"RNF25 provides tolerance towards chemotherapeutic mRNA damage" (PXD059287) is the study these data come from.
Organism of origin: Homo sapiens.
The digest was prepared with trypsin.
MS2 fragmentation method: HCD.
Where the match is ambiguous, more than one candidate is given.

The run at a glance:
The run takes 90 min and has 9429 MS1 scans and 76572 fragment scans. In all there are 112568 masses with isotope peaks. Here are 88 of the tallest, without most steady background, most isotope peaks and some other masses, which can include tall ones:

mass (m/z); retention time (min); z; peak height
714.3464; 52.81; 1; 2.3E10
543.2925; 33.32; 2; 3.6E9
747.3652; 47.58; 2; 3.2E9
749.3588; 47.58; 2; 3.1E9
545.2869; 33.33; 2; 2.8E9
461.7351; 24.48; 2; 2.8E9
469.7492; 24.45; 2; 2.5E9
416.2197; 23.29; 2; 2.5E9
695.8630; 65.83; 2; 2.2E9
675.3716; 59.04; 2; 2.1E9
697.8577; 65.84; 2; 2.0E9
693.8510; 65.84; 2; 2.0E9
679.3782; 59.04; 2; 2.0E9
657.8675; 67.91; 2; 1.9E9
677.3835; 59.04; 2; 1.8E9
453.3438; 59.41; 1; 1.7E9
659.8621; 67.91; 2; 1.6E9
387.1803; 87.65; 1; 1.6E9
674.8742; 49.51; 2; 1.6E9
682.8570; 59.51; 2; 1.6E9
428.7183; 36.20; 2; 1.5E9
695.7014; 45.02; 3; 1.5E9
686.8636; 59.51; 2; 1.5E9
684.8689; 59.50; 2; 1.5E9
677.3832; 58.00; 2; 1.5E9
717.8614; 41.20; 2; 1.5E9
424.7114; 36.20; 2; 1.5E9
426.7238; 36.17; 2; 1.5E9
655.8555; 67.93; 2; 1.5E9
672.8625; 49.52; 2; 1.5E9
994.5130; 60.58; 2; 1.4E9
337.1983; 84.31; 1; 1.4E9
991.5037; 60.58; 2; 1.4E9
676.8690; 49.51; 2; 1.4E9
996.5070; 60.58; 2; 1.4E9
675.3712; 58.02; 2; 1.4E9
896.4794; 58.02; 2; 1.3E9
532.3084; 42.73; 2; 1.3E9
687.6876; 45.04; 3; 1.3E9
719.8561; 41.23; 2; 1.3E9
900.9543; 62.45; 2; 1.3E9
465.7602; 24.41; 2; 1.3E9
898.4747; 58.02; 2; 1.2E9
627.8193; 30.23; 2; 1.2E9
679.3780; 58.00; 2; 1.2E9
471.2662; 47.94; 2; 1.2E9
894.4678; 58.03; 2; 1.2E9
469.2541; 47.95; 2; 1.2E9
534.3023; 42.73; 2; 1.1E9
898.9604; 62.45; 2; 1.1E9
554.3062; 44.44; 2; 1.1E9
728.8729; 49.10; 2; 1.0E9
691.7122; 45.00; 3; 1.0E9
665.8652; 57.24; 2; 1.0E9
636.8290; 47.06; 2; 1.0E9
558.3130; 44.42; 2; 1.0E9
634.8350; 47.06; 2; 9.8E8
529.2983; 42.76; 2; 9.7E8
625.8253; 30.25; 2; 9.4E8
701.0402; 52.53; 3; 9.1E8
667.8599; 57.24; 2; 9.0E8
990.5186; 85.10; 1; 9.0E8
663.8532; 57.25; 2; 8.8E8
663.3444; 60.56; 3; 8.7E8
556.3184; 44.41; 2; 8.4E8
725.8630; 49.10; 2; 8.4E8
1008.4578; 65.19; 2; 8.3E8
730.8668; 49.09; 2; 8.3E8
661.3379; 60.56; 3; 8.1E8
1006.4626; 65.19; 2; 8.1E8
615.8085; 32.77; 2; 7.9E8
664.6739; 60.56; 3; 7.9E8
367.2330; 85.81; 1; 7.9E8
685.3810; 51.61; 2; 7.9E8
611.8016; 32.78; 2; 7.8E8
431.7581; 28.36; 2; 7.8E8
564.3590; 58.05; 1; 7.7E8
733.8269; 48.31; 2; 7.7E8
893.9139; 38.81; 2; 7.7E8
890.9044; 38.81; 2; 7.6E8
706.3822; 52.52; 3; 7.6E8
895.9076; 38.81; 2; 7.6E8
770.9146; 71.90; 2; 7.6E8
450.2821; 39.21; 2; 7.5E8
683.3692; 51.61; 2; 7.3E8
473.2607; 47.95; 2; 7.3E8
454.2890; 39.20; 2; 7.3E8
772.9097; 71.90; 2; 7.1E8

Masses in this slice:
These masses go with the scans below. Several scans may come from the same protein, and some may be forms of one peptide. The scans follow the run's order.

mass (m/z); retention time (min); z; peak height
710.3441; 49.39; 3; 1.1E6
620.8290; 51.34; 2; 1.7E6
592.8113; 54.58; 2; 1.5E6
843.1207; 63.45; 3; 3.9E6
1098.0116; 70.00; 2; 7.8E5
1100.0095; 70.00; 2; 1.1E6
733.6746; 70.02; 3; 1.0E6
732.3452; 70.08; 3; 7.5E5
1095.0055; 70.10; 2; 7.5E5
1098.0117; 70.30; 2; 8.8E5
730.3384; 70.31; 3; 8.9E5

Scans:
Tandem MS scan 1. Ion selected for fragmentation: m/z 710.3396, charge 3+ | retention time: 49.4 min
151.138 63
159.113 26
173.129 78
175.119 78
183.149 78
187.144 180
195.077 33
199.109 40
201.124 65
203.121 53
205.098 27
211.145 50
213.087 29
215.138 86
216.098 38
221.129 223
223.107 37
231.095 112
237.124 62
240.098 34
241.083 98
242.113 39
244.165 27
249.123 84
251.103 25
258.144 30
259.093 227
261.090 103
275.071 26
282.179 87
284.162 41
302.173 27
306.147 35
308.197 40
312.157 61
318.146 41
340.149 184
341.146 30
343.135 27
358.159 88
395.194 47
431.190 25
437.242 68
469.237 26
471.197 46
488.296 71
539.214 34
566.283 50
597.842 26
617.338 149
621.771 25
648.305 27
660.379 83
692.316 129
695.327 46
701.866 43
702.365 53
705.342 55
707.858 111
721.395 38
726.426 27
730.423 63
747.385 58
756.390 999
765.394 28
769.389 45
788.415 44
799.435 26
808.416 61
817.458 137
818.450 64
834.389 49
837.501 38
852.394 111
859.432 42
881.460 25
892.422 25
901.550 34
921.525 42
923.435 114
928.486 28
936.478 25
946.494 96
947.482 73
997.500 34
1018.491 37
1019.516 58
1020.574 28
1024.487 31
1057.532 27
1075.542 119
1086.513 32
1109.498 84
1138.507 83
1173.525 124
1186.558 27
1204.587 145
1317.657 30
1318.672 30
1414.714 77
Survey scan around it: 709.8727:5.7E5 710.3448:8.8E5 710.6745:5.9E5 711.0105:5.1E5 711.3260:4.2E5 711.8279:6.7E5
Matched peaks:
173.129 SL-CO internal
175.119 y1
183.149 PL-CO internal
201.124 SL internal
211.145 PL internal
231.095 a2
241.083 b2-H2O
259.093 b2
261.090 ME internal
308.197 PPL internal
340.149 b3-H2O
358.159 b3
437.242 EPPL internal
471.197 b4-H2O
488.296 y3
566.283 PPLEE internal
617.338 y4
695.327 PPLEEE internal
707.858 y11 2+
730.423 y5
747.385 y12-H2O 2+
756.390 y12 2+
799.435 y6-H2O
817.458 y6
928.486 y7-H2O
946.494 y7
1057.532 y8-H2O
1075.542 y8
1186.558 y9-H2O
1204.587 y9
1317.657 y10
1414.714 y11
Potential peptides: {"EEVMEPPLEEESLEAK(gg)R": "confident"}
Source protein: Nestin (NES, P48681)
Further peaks fit a co-eluting peptide: TFSYAGFEM(ox)QPK, charge 2, m/z 711.33; its peaks: y2 244.165, b2 249.123, y5 648.305, y7 852.394, y8 923.435, y10 1173.525

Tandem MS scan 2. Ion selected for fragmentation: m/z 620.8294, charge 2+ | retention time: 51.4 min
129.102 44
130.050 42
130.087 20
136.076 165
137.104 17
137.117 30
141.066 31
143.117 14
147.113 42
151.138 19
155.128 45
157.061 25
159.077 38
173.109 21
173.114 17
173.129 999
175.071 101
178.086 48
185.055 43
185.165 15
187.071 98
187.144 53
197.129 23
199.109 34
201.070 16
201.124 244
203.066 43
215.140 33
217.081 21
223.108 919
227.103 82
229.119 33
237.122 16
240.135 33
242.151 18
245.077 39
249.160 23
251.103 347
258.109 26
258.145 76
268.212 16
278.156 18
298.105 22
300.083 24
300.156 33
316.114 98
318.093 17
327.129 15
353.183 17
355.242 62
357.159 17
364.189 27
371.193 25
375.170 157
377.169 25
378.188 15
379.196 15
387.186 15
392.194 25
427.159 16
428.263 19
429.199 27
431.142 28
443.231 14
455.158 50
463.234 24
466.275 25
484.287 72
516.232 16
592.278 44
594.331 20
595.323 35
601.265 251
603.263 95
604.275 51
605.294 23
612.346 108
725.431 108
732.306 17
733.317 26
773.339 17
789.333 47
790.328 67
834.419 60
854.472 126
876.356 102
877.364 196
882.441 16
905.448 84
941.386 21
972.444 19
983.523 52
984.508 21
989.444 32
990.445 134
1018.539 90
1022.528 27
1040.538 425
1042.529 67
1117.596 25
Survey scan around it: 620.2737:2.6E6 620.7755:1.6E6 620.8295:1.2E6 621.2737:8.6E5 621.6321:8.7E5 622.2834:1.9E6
Matched peaks:
137.117 y1-H2O
155.128 y1
173.129 a2
201.124 b2
240.135 b3-H2O
258.145 b3
268.212 y2
298.105 GEE-H2O internal
300.156 LGE internal
316.114 GEE internal
353.183 EIQ-H2O internal
355.242 y3
371.193 EIQ internal
387.186 b4
429.199 LGEE internal
466.275 y4-H2O
484.287 y4
516.232 b5
594.331 y5-H2O
595.323 y5-NH3
612.346 y5
725.431 y6
854.472 y7
983.523 y8
1022.528 y9-H2O
1040.538 y9
Potential peptides: {"SLGEEIQESLK(+8)": "confident"}
Source protein: Nestin (NES, P48681)

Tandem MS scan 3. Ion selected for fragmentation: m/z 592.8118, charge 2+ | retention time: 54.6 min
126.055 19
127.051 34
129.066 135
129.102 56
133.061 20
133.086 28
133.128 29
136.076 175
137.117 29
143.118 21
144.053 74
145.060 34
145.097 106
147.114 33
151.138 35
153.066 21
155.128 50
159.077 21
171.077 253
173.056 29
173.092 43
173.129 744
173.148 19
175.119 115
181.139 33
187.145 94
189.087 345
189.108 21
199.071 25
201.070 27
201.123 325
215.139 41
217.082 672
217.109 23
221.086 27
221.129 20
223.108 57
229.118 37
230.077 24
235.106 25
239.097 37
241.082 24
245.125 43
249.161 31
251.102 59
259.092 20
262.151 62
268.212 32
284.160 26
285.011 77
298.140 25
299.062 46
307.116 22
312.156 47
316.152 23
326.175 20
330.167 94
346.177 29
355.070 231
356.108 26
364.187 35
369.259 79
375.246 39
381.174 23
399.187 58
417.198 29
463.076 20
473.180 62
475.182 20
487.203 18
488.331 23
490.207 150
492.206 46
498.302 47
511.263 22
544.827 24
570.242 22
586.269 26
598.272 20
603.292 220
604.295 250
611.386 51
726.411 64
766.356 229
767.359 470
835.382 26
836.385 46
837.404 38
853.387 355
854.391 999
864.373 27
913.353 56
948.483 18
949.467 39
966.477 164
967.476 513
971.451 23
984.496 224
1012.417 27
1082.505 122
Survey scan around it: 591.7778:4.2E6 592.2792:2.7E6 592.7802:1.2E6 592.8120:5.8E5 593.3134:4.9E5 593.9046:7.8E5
Matched peaks:
137.117 y1-H2O
155.128 y1
173.129 a2
201.123 b2
268.212 y2
312.156 b3-H2O
330.167 b3
369.259 y3
487.203 LEED internal
498.302 y4
611.386 y5
726.411 y6
966.477 y8-H2O
967.476 y8-NH3
984.496 y8
Potential peptides: {"SLEEDLETLK(+8)": "confident"}
Source protein: Nestin (NES, P48681)

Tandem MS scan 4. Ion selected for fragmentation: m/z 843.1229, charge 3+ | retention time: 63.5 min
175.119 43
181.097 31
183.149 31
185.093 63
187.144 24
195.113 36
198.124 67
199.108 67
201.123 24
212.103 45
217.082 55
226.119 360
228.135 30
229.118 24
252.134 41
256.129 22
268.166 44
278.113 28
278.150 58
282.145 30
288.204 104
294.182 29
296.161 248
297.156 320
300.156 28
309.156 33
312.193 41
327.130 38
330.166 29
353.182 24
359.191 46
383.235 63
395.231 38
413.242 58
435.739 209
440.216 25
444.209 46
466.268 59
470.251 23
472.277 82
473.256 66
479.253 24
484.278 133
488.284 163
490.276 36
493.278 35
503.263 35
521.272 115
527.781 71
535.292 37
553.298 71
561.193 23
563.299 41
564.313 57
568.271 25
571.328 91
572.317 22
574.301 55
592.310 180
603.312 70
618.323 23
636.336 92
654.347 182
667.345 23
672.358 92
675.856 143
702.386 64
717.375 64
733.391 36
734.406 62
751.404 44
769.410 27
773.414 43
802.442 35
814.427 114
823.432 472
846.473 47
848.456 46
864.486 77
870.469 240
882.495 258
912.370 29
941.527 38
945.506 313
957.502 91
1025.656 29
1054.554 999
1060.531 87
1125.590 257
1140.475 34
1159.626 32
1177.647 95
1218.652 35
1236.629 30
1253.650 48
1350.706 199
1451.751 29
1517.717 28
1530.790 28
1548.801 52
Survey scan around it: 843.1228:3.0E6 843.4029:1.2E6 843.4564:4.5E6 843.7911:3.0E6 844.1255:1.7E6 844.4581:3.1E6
Matched peaks:
175.119 y1
181.097 b2-H2O
185.093 PS internal
195.113 PP internal
198.124 PQ-CO internal
199.108 b2
226.119 PQ internal
256.129 APS internal
268.166 PAV internal
278.150 PPT-H2O internal
282.145 b3-H2O
288.204 y2
294.182 PTL-H2O internal
296.161 PPT internal
297.156 PQA internal
300.156 b3
312.193 PTL internal
353.182 APSP internal
395.231 b4-H2O
413.242 b4
435.739 y8 2+
466.268 b5-H2O
470.251 y9-H2O 2+
479.253 y9 2+
484.278 b5
488.284 y4
521.272 PPTPQ internal
527.781 y10 2+
553.298 b6-H2O
563.299 y11 2+
592.310 PPTPQA internal
603.312 y5
618.323 y12-H2O 2+
654.347 b7-H2O
667.345 y13-NH3 2+
672.358 b7
675.856 y13 2+
702.386 y6
717.375 y14-H2O 2+
751.404 b8-H2O
769.410 b8
773.414 y7
814.427 y16-H2O 2+
823.432 y16 2+
864.486 b9-H2O
870.469 y8
882.495 b9
957.502 y9
1054.554 y10
1125.590 y11
1177.647 b12
1236.629 y12-NH3
1253.650 y12
1350.706 y13
1451.751 y14
1530.790 y15-H2O
1548.801 y15
Potential peptides: {"TPTLASTPIPPTPQAPSPAVDAEIR": "confident"}
Source protein: Nestin (NES, P48681)

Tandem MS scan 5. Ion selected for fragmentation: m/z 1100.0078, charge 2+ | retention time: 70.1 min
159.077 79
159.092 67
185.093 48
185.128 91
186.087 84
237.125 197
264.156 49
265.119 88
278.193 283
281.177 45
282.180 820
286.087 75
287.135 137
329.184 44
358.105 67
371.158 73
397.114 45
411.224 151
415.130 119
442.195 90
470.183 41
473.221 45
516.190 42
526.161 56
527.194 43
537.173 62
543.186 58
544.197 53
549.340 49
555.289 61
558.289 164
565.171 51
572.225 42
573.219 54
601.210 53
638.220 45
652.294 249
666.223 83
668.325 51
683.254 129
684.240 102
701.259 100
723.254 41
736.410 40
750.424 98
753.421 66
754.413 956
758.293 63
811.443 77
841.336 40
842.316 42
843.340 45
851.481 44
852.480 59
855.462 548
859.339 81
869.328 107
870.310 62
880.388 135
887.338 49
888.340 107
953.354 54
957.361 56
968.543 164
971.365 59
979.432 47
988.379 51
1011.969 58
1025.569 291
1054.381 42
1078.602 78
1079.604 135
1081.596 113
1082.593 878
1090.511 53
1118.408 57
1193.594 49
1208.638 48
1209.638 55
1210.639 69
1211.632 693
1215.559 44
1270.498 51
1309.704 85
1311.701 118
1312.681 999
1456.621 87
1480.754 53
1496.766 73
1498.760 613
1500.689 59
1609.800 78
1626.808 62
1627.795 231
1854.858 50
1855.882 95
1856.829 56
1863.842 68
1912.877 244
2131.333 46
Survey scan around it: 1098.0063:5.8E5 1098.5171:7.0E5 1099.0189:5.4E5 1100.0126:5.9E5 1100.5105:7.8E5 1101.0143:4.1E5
Matched peaks:
159.077 b2
159.092 immonium W
185.128 y1
186.087 GQ internal
282.180 y2
286.087 GC[+125.0477] internal
287.135 b3
329.184 GGIT internal
358.105 C[+125.0477]E internal
411.224 y3
415.130 GC[+125.0477]E internal
543.186 QGC[+125.0477]E internal
558.289 y4
601.210 GC[+125.0477]EW internal
683.254 b6-H2O
684.240 b6-NH3
701.259 b6
736.410 y6-H2O
754.413 y6
855.462 y7
859.339 a7
869.328 b7-H2O
870.310 b7-NH3
887.338 b7
968.543 y8
971.365 b8-NH3
988.379 b8
1011.969 y17-H2O 2+
1025.569 y9
1082.593 y10
1211.632 y11
1312.681 y12
1480.754 y13-H2O
1498.760 y13
1609.800 y14-H2O
1627.795 y14
1912.877 y16
Potential peptides: {"TGQGC[+125.0477]EWTEGGITPVFEPR[+10.0083]": "probable"}
Source protein: Sedoheptulokinase (SHPK, Q9UHJ6)

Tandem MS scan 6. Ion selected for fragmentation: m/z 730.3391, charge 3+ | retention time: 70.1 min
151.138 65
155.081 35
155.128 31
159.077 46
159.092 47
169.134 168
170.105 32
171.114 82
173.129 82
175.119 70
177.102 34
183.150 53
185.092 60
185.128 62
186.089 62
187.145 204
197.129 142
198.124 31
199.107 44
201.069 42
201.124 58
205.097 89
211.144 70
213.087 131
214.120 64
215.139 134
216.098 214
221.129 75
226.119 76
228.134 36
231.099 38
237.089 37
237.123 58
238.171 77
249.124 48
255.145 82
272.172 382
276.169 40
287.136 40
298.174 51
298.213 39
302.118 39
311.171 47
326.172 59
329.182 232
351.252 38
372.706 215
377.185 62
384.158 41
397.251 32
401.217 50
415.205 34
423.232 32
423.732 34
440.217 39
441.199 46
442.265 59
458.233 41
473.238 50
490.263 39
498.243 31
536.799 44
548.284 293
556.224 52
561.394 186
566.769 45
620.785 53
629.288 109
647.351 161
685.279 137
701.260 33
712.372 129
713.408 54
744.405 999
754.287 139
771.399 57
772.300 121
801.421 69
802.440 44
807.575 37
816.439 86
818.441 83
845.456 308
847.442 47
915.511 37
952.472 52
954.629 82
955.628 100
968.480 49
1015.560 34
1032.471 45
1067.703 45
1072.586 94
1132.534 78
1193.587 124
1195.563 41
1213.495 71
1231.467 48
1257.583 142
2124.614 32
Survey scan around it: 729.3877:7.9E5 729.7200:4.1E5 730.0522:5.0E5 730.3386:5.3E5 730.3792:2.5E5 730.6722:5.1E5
Relative to scan 5, the neutral mass is about 10.01 Da lighter. Shared peaks include that scan's b2, b3 and b6. Moved by the same mass: scan 5's y1 to 175.119, y2 to 272.172, y3 to 401.217, y4 to 548.284, y6 to 744.405.
Matched peaks:
159.077 b2
159.092 immonium W
175.119 y1
228.134 GGI internal
255.145 y2-NH3
272.172 y2
287.136 b3
298.174 TPV internal
329.182 GGIT internal
372.706 y6 2+
401.217 y3
423.232 y7 2+
423.732 y7 2+ isotope
473.238 PVFE internal
536.799 y10 2+
548.284 y4
647.351 y5
701.260 b6
744.405 y6
845.456 y7
1015.560 y9
1072.586 y10
1231.467 b11
Potential peptides: {"TGQGC[+125.0477]EWTEGGITPVFEPR": "probable"}
Source protein: Sedoheptulokinase (SHPK, Q9UHJ6)

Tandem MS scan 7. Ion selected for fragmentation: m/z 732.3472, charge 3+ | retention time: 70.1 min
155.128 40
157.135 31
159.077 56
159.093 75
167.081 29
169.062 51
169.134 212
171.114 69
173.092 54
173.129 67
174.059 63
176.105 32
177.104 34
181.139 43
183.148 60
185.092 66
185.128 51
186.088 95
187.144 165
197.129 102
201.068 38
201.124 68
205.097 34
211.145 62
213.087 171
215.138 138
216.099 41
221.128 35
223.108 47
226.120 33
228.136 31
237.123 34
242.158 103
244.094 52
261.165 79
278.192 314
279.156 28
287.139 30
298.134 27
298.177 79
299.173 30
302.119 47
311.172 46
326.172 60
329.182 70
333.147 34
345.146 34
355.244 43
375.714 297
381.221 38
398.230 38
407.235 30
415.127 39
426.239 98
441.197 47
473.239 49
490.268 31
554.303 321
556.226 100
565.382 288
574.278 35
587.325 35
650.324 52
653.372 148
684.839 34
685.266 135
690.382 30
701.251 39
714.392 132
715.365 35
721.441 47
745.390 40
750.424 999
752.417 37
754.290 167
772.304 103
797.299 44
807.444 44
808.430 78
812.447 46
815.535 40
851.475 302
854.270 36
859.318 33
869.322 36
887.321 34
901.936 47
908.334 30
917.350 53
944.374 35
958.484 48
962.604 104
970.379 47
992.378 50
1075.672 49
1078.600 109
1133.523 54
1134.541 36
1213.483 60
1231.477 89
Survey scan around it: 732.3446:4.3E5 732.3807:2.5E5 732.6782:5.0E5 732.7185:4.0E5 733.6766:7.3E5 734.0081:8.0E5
Against scan 6, this peptide measures about 6.02 Da heavier. The peaks in common include that scan's b2, b3, b6 and b11. Moved by the same mass: that scan's y1 to 181.139, y2 to 278.192, y3 to 407.235, y4 to 554.303, y5 to 653.372.
Matched peaks:
159.077 b2
159.093 immonium W
181.139 y1
228.136 GGI internal
244.094 EGG internal
261.165 y2-NH3
278.192 y2
287.139 b3
298.177 TPV internal
329.182 GGIT internal
375.714 y6 2+
407.235 y3
415.127 GC[+125.0477]E internal
426.239 y7 2+
473.239 PVFE internal
554.303 y4
653.372 y5
701.251 b6
750.424 y6
851.475 y7
869.322 b7-H2O
970.379 b8-H2O
1078.600 y10
1231.477 b11
Potential peptides: {"TGQGC[+125.0477]EWTEGGITPVFEPR[+6.0201]": "probable"}
Source protein: Sedoheptulokinase (SHPK, Q9UHJ6)

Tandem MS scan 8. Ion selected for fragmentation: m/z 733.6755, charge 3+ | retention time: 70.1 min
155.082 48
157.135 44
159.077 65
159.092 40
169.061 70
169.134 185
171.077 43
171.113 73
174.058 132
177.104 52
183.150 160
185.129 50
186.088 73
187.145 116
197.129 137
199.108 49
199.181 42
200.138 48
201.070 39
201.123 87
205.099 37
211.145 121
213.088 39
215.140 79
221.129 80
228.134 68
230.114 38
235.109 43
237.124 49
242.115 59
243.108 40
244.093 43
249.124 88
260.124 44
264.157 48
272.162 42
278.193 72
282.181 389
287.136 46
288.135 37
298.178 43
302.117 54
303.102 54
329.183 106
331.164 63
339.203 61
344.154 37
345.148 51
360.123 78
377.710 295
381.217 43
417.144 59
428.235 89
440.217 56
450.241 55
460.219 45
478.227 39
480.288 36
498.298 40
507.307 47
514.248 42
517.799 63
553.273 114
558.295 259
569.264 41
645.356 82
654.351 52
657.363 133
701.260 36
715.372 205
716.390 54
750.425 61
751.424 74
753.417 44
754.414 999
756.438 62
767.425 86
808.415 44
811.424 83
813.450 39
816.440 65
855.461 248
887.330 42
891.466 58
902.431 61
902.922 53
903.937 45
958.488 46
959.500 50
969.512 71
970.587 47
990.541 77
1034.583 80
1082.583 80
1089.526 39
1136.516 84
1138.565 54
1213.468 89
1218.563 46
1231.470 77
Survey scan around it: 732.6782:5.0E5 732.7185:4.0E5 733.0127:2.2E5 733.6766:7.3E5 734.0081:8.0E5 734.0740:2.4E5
The same neutral mass as scan 5, at another charge and at about the same time. Recurring here: scan 5's b6, b7, y1, y2, y4, y6, y7 and y10.
Matched peaks:
159.077 b2
159.092 immonium W
185.129 y1
228.134 GGI internal
243.108 GQG internal
244.093 EGG internal
272.162 GIT internal
282.181 y2
287.136 b3
298.178 TPV internal
329.183 y5 2+
344.154 b4
377.710 y6 2+
428.235 y7 2+
558.295 y4
657.363 y5
701.260 b6
754.414 y6
855.461 y7
887.330 b7
1082.583 y10
1213.468 b11-H2O
1231.470 b11
Potential peptides: {"TGQGC[+125.0477]EWTEGGITPVFEPR[+10.0083]": "probable"}
Source protein: Sedoheptulokinase (SHPK, Q9UHJ6)

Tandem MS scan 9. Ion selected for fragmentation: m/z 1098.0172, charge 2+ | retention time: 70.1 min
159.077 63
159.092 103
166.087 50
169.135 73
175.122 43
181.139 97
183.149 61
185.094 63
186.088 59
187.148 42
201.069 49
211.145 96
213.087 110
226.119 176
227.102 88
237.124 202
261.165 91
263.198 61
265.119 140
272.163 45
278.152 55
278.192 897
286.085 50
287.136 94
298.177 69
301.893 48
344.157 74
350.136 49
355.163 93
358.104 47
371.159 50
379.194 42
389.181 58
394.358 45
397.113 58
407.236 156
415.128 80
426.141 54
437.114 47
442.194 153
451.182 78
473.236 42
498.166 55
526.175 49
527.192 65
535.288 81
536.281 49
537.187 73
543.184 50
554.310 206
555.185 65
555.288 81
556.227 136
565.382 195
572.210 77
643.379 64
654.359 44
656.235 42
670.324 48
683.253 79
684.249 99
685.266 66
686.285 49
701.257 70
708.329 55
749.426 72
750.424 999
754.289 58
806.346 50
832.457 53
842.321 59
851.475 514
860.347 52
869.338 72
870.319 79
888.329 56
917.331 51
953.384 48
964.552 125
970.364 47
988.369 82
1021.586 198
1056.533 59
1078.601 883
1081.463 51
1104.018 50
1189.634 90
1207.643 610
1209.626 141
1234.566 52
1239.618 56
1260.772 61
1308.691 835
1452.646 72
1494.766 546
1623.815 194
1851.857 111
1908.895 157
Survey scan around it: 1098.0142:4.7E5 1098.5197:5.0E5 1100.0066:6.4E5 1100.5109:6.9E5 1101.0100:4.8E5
Same neutral mass as scan 7, in a different charge state and at about the same time. Recurring here: that scan's b6, y1, y2, y3, y4, y6, y7 and y10.
Matched peaks:
159.077 b2
159.092 immonium W
181.139 y1
186.088 GQ internal
227.102 EP internal
261.165 y2-NH3
272.163 GIT internal
278.192 y2
286.085 GC[+125.0477] internal
287.136 b3
298.177 TPV internal
344.157 b4
407.236 y3
415.128 GC[+125.0477]E internal
543.184 QGC[+125.0477]E internal
554.310 y4
555.185 b5-NH3
572.210 b5
683.253 b6-H2O
701.257 b6
750.424 y6
851.475 y7
870.319 b7-NH3
964.552 y8
1021.586 y9
1078.601 y10
1189.634 y11-H2O
1207.643 y11
1308.691 y12
1494.766 y13
1623.815 y14
1851.857 y15
1908.895 y16
Potential peptides: {"TGQGC[+125.0477]EWTEGGITPVFEPR[+6.0201]": "probable"}
Source protein: Sedoheptulokinase (SHPK, Q9UHJ6)

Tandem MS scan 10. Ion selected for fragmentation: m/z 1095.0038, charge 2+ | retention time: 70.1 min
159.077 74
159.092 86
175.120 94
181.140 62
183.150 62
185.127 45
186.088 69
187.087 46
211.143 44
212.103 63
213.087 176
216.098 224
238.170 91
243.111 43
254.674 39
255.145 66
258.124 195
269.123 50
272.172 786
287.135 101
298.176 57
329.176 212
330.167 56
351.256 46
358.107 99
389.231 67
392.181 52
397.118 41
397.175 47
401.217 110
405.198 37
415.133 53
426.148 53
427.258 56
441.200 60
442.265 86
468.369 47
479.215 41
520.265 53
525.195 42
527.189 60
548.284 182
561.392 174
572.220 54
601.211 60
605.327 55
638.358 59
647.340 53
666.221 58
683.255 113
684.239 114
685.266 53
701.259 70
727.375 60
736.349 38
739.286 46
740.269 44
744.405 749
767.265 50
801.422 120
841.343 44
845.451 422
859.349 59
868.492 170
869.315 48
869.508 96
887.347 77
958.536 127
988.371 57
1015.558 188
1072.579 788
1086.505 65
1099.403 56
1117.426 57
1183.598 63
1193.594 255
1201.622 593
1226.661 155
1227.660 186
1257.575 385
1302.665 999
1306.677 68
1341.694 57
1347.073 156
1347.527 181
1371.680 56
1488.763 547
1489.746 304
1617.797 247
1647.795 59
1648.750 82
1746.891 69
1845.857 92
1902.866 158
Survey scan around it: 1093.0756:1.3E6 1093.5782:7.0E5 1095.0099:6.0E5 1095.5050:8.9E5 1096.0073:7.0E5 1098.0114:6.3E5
The same neutral mass as scan 6, in a different charge state and at about the same time. Recurring here: that scan's y1, y2, y3, y4, y6, y7, y9 and y10.
Matched peaks:
159.077 b2
159.092 immonium W
175.120 y1
186.088 GQ internal
243.111 GQG internal
255.145 y2-NH3
269.123 b3-H2O
272.172 y2
287.135 b3
298.176 TPV internal
358.107 C[+125.0477]E internal
401.217 y3
548.284 y4
572.220 b5
601.211 GC[+125.0477]EW internal
683.255 b6-H2O
684.239 b6-NH3
701.259 b6
727.375 y6-NH3
744.405 y6
845.451 y7
869.315 b7-H2O
887.347 b7
958.536 y8
988.371 b8
1015.558 y9
1072.579 y10
1086.505 precursor-NH3 2+
1099.403 b9-H2O
1117.426 b9
1183.598 y11-H2O
1201.622 y11
1302.665 y12
1488.763 y13
1617.797 y14
1845.857 y15
1902.866 y16
Potential peptides: {"TGQGC[+125.0477]EWTEGGITPVFEPR": "probable"}
Source protein: Sedoheptulokinase (SHPK, Q9UHJ6)

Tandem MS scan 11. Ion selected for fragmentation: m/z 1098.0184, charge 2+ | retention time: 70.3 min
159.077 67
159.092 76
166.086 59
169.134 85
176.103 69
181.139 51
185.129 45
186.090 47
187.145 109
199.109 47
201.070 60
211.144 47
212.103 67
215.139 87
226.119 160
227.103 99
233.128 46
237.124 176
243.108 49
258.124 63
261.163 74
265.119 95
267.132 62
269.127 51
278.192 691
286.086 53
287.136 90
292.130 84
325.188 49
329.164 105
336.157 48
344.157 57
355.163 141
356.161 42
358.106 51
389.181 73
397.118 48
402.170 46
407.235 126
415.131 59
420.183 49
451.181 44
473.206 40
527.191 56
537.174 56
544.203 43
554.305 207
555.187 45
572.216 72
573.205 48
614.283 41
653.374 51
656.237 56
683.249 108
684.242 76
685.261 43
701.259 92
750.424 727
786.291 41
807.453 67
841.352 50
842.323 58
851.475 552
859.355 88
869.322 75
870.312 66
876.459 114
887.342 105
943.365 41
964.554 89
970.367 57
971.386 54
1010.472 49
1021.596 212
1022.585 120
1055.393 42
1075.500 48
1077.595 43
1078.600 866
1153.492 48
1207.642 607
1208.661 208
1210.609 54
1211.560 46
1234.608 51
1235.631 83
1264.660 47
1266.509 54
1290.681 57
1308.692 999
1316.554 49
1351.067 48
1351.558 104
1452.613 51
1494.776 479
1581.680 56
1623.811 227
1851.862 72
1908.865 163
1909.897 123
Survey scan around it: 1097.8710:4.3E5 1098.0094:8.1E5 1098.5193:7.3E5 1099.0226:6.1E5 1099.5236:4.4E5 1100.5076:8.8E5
Same precursor as scan 9 and at about the same time. The peaks in common include scan 9's y7, y8, y10, y11, y12, y13, y14 and y15.
Matched peaks:
159.077 b2
159.092 immonium W
181.139 y1
186.090 GQ internal
187.145 IT-CO internal
199.109 TP internal
215.139 IT internal
227.103 EP internal
243.108 GQG internal
261.163 y2-NH3
269.127 b3-H2O
278.192 y2
286.086 GC[+125.0477] internal
287.136 b3
344.157 b4
358.106 C[+125.0477]E internal
397.118 GC[+125.0477]E-H2O internal
407.235 y3
415.131 GC[+125.0477]E internal
554.305 y4
555.187 b5-NH3
572.216 b5
653.374 y5
683.249 b6-H2O
701.259 b6
750.424 y6
851.475 y7
869.322 b7-H2O
870.312 b7-NH3
887.342 b7
964.554 y8
970.367 b8-H2O
1010.472 y17-NH3 2+
1078.600 y10
1207.642 y11
1290.681 y12-H2O
1308.692 y12
1494.776 y13
1623.811 y14
1851.862 y15
Potential peptides: {"TGQGC[+125.0477]EWTEGGITPVFEPR[+6.0201]": "probable"}
Source protein: Sedoheptulokinase (SHPK, Q9UHJ6)

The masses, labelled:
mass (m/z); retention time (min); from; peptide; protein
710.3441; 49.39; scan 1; EEVMEPPLEEESLEAK(gg)R; NES
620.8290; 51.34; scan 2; SLGEEIQESLK(+8); NES
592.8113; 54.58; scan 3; SLEEDLETLK(+8); NES
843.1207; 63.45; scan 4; TPTLASTPIPPTPQAPSPAVDAEIR; NES
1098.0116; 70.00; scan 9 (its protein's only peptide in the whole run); TGQGC[+125.0477]EWTEGGITPVFEPR[+6.0201]; SHPK (rests on one peptide)
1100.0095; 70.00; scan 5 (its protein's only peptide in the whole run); TGQGC[+125.0477]EWTEGGITPVFEPR[+10.0083]; SHPK (rests on one peptide)
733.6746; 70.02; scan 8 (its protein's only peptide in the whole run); TGQGC[+125.0477]EWTEGGITPVFEPR[+10.0083]; SHPK (rests on one peptide)
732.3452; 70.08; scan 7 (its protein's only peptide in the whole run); TGQGC[+125.0477]EWTEGGITPVFEPR[+6.0201]; SHPK (rests on one peptide)
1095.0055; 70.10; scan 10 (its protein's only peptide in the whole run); TGQGC[+125.0477]EWTEGGITPVFEPR; SHPK (rests on one peptide)
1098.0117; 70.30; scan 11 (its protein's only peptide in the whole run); TGQGC[+125.0477]EWTEGGITPVFEPR[+6.0201]; SHPK (rests on one peptide)
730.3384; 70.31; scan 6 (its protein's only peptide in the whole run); TGQGC[+125.0477]EWTEGGITPVFEPR; SHPK (rests on one peptide)

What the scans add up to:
- Scans 1, 2, 3 and 4: 4 peptides of Nestin (NES, P48681). These scans cover residues 382-406, 548-558, 578-587 and 1117-1133 of its 1621 residues.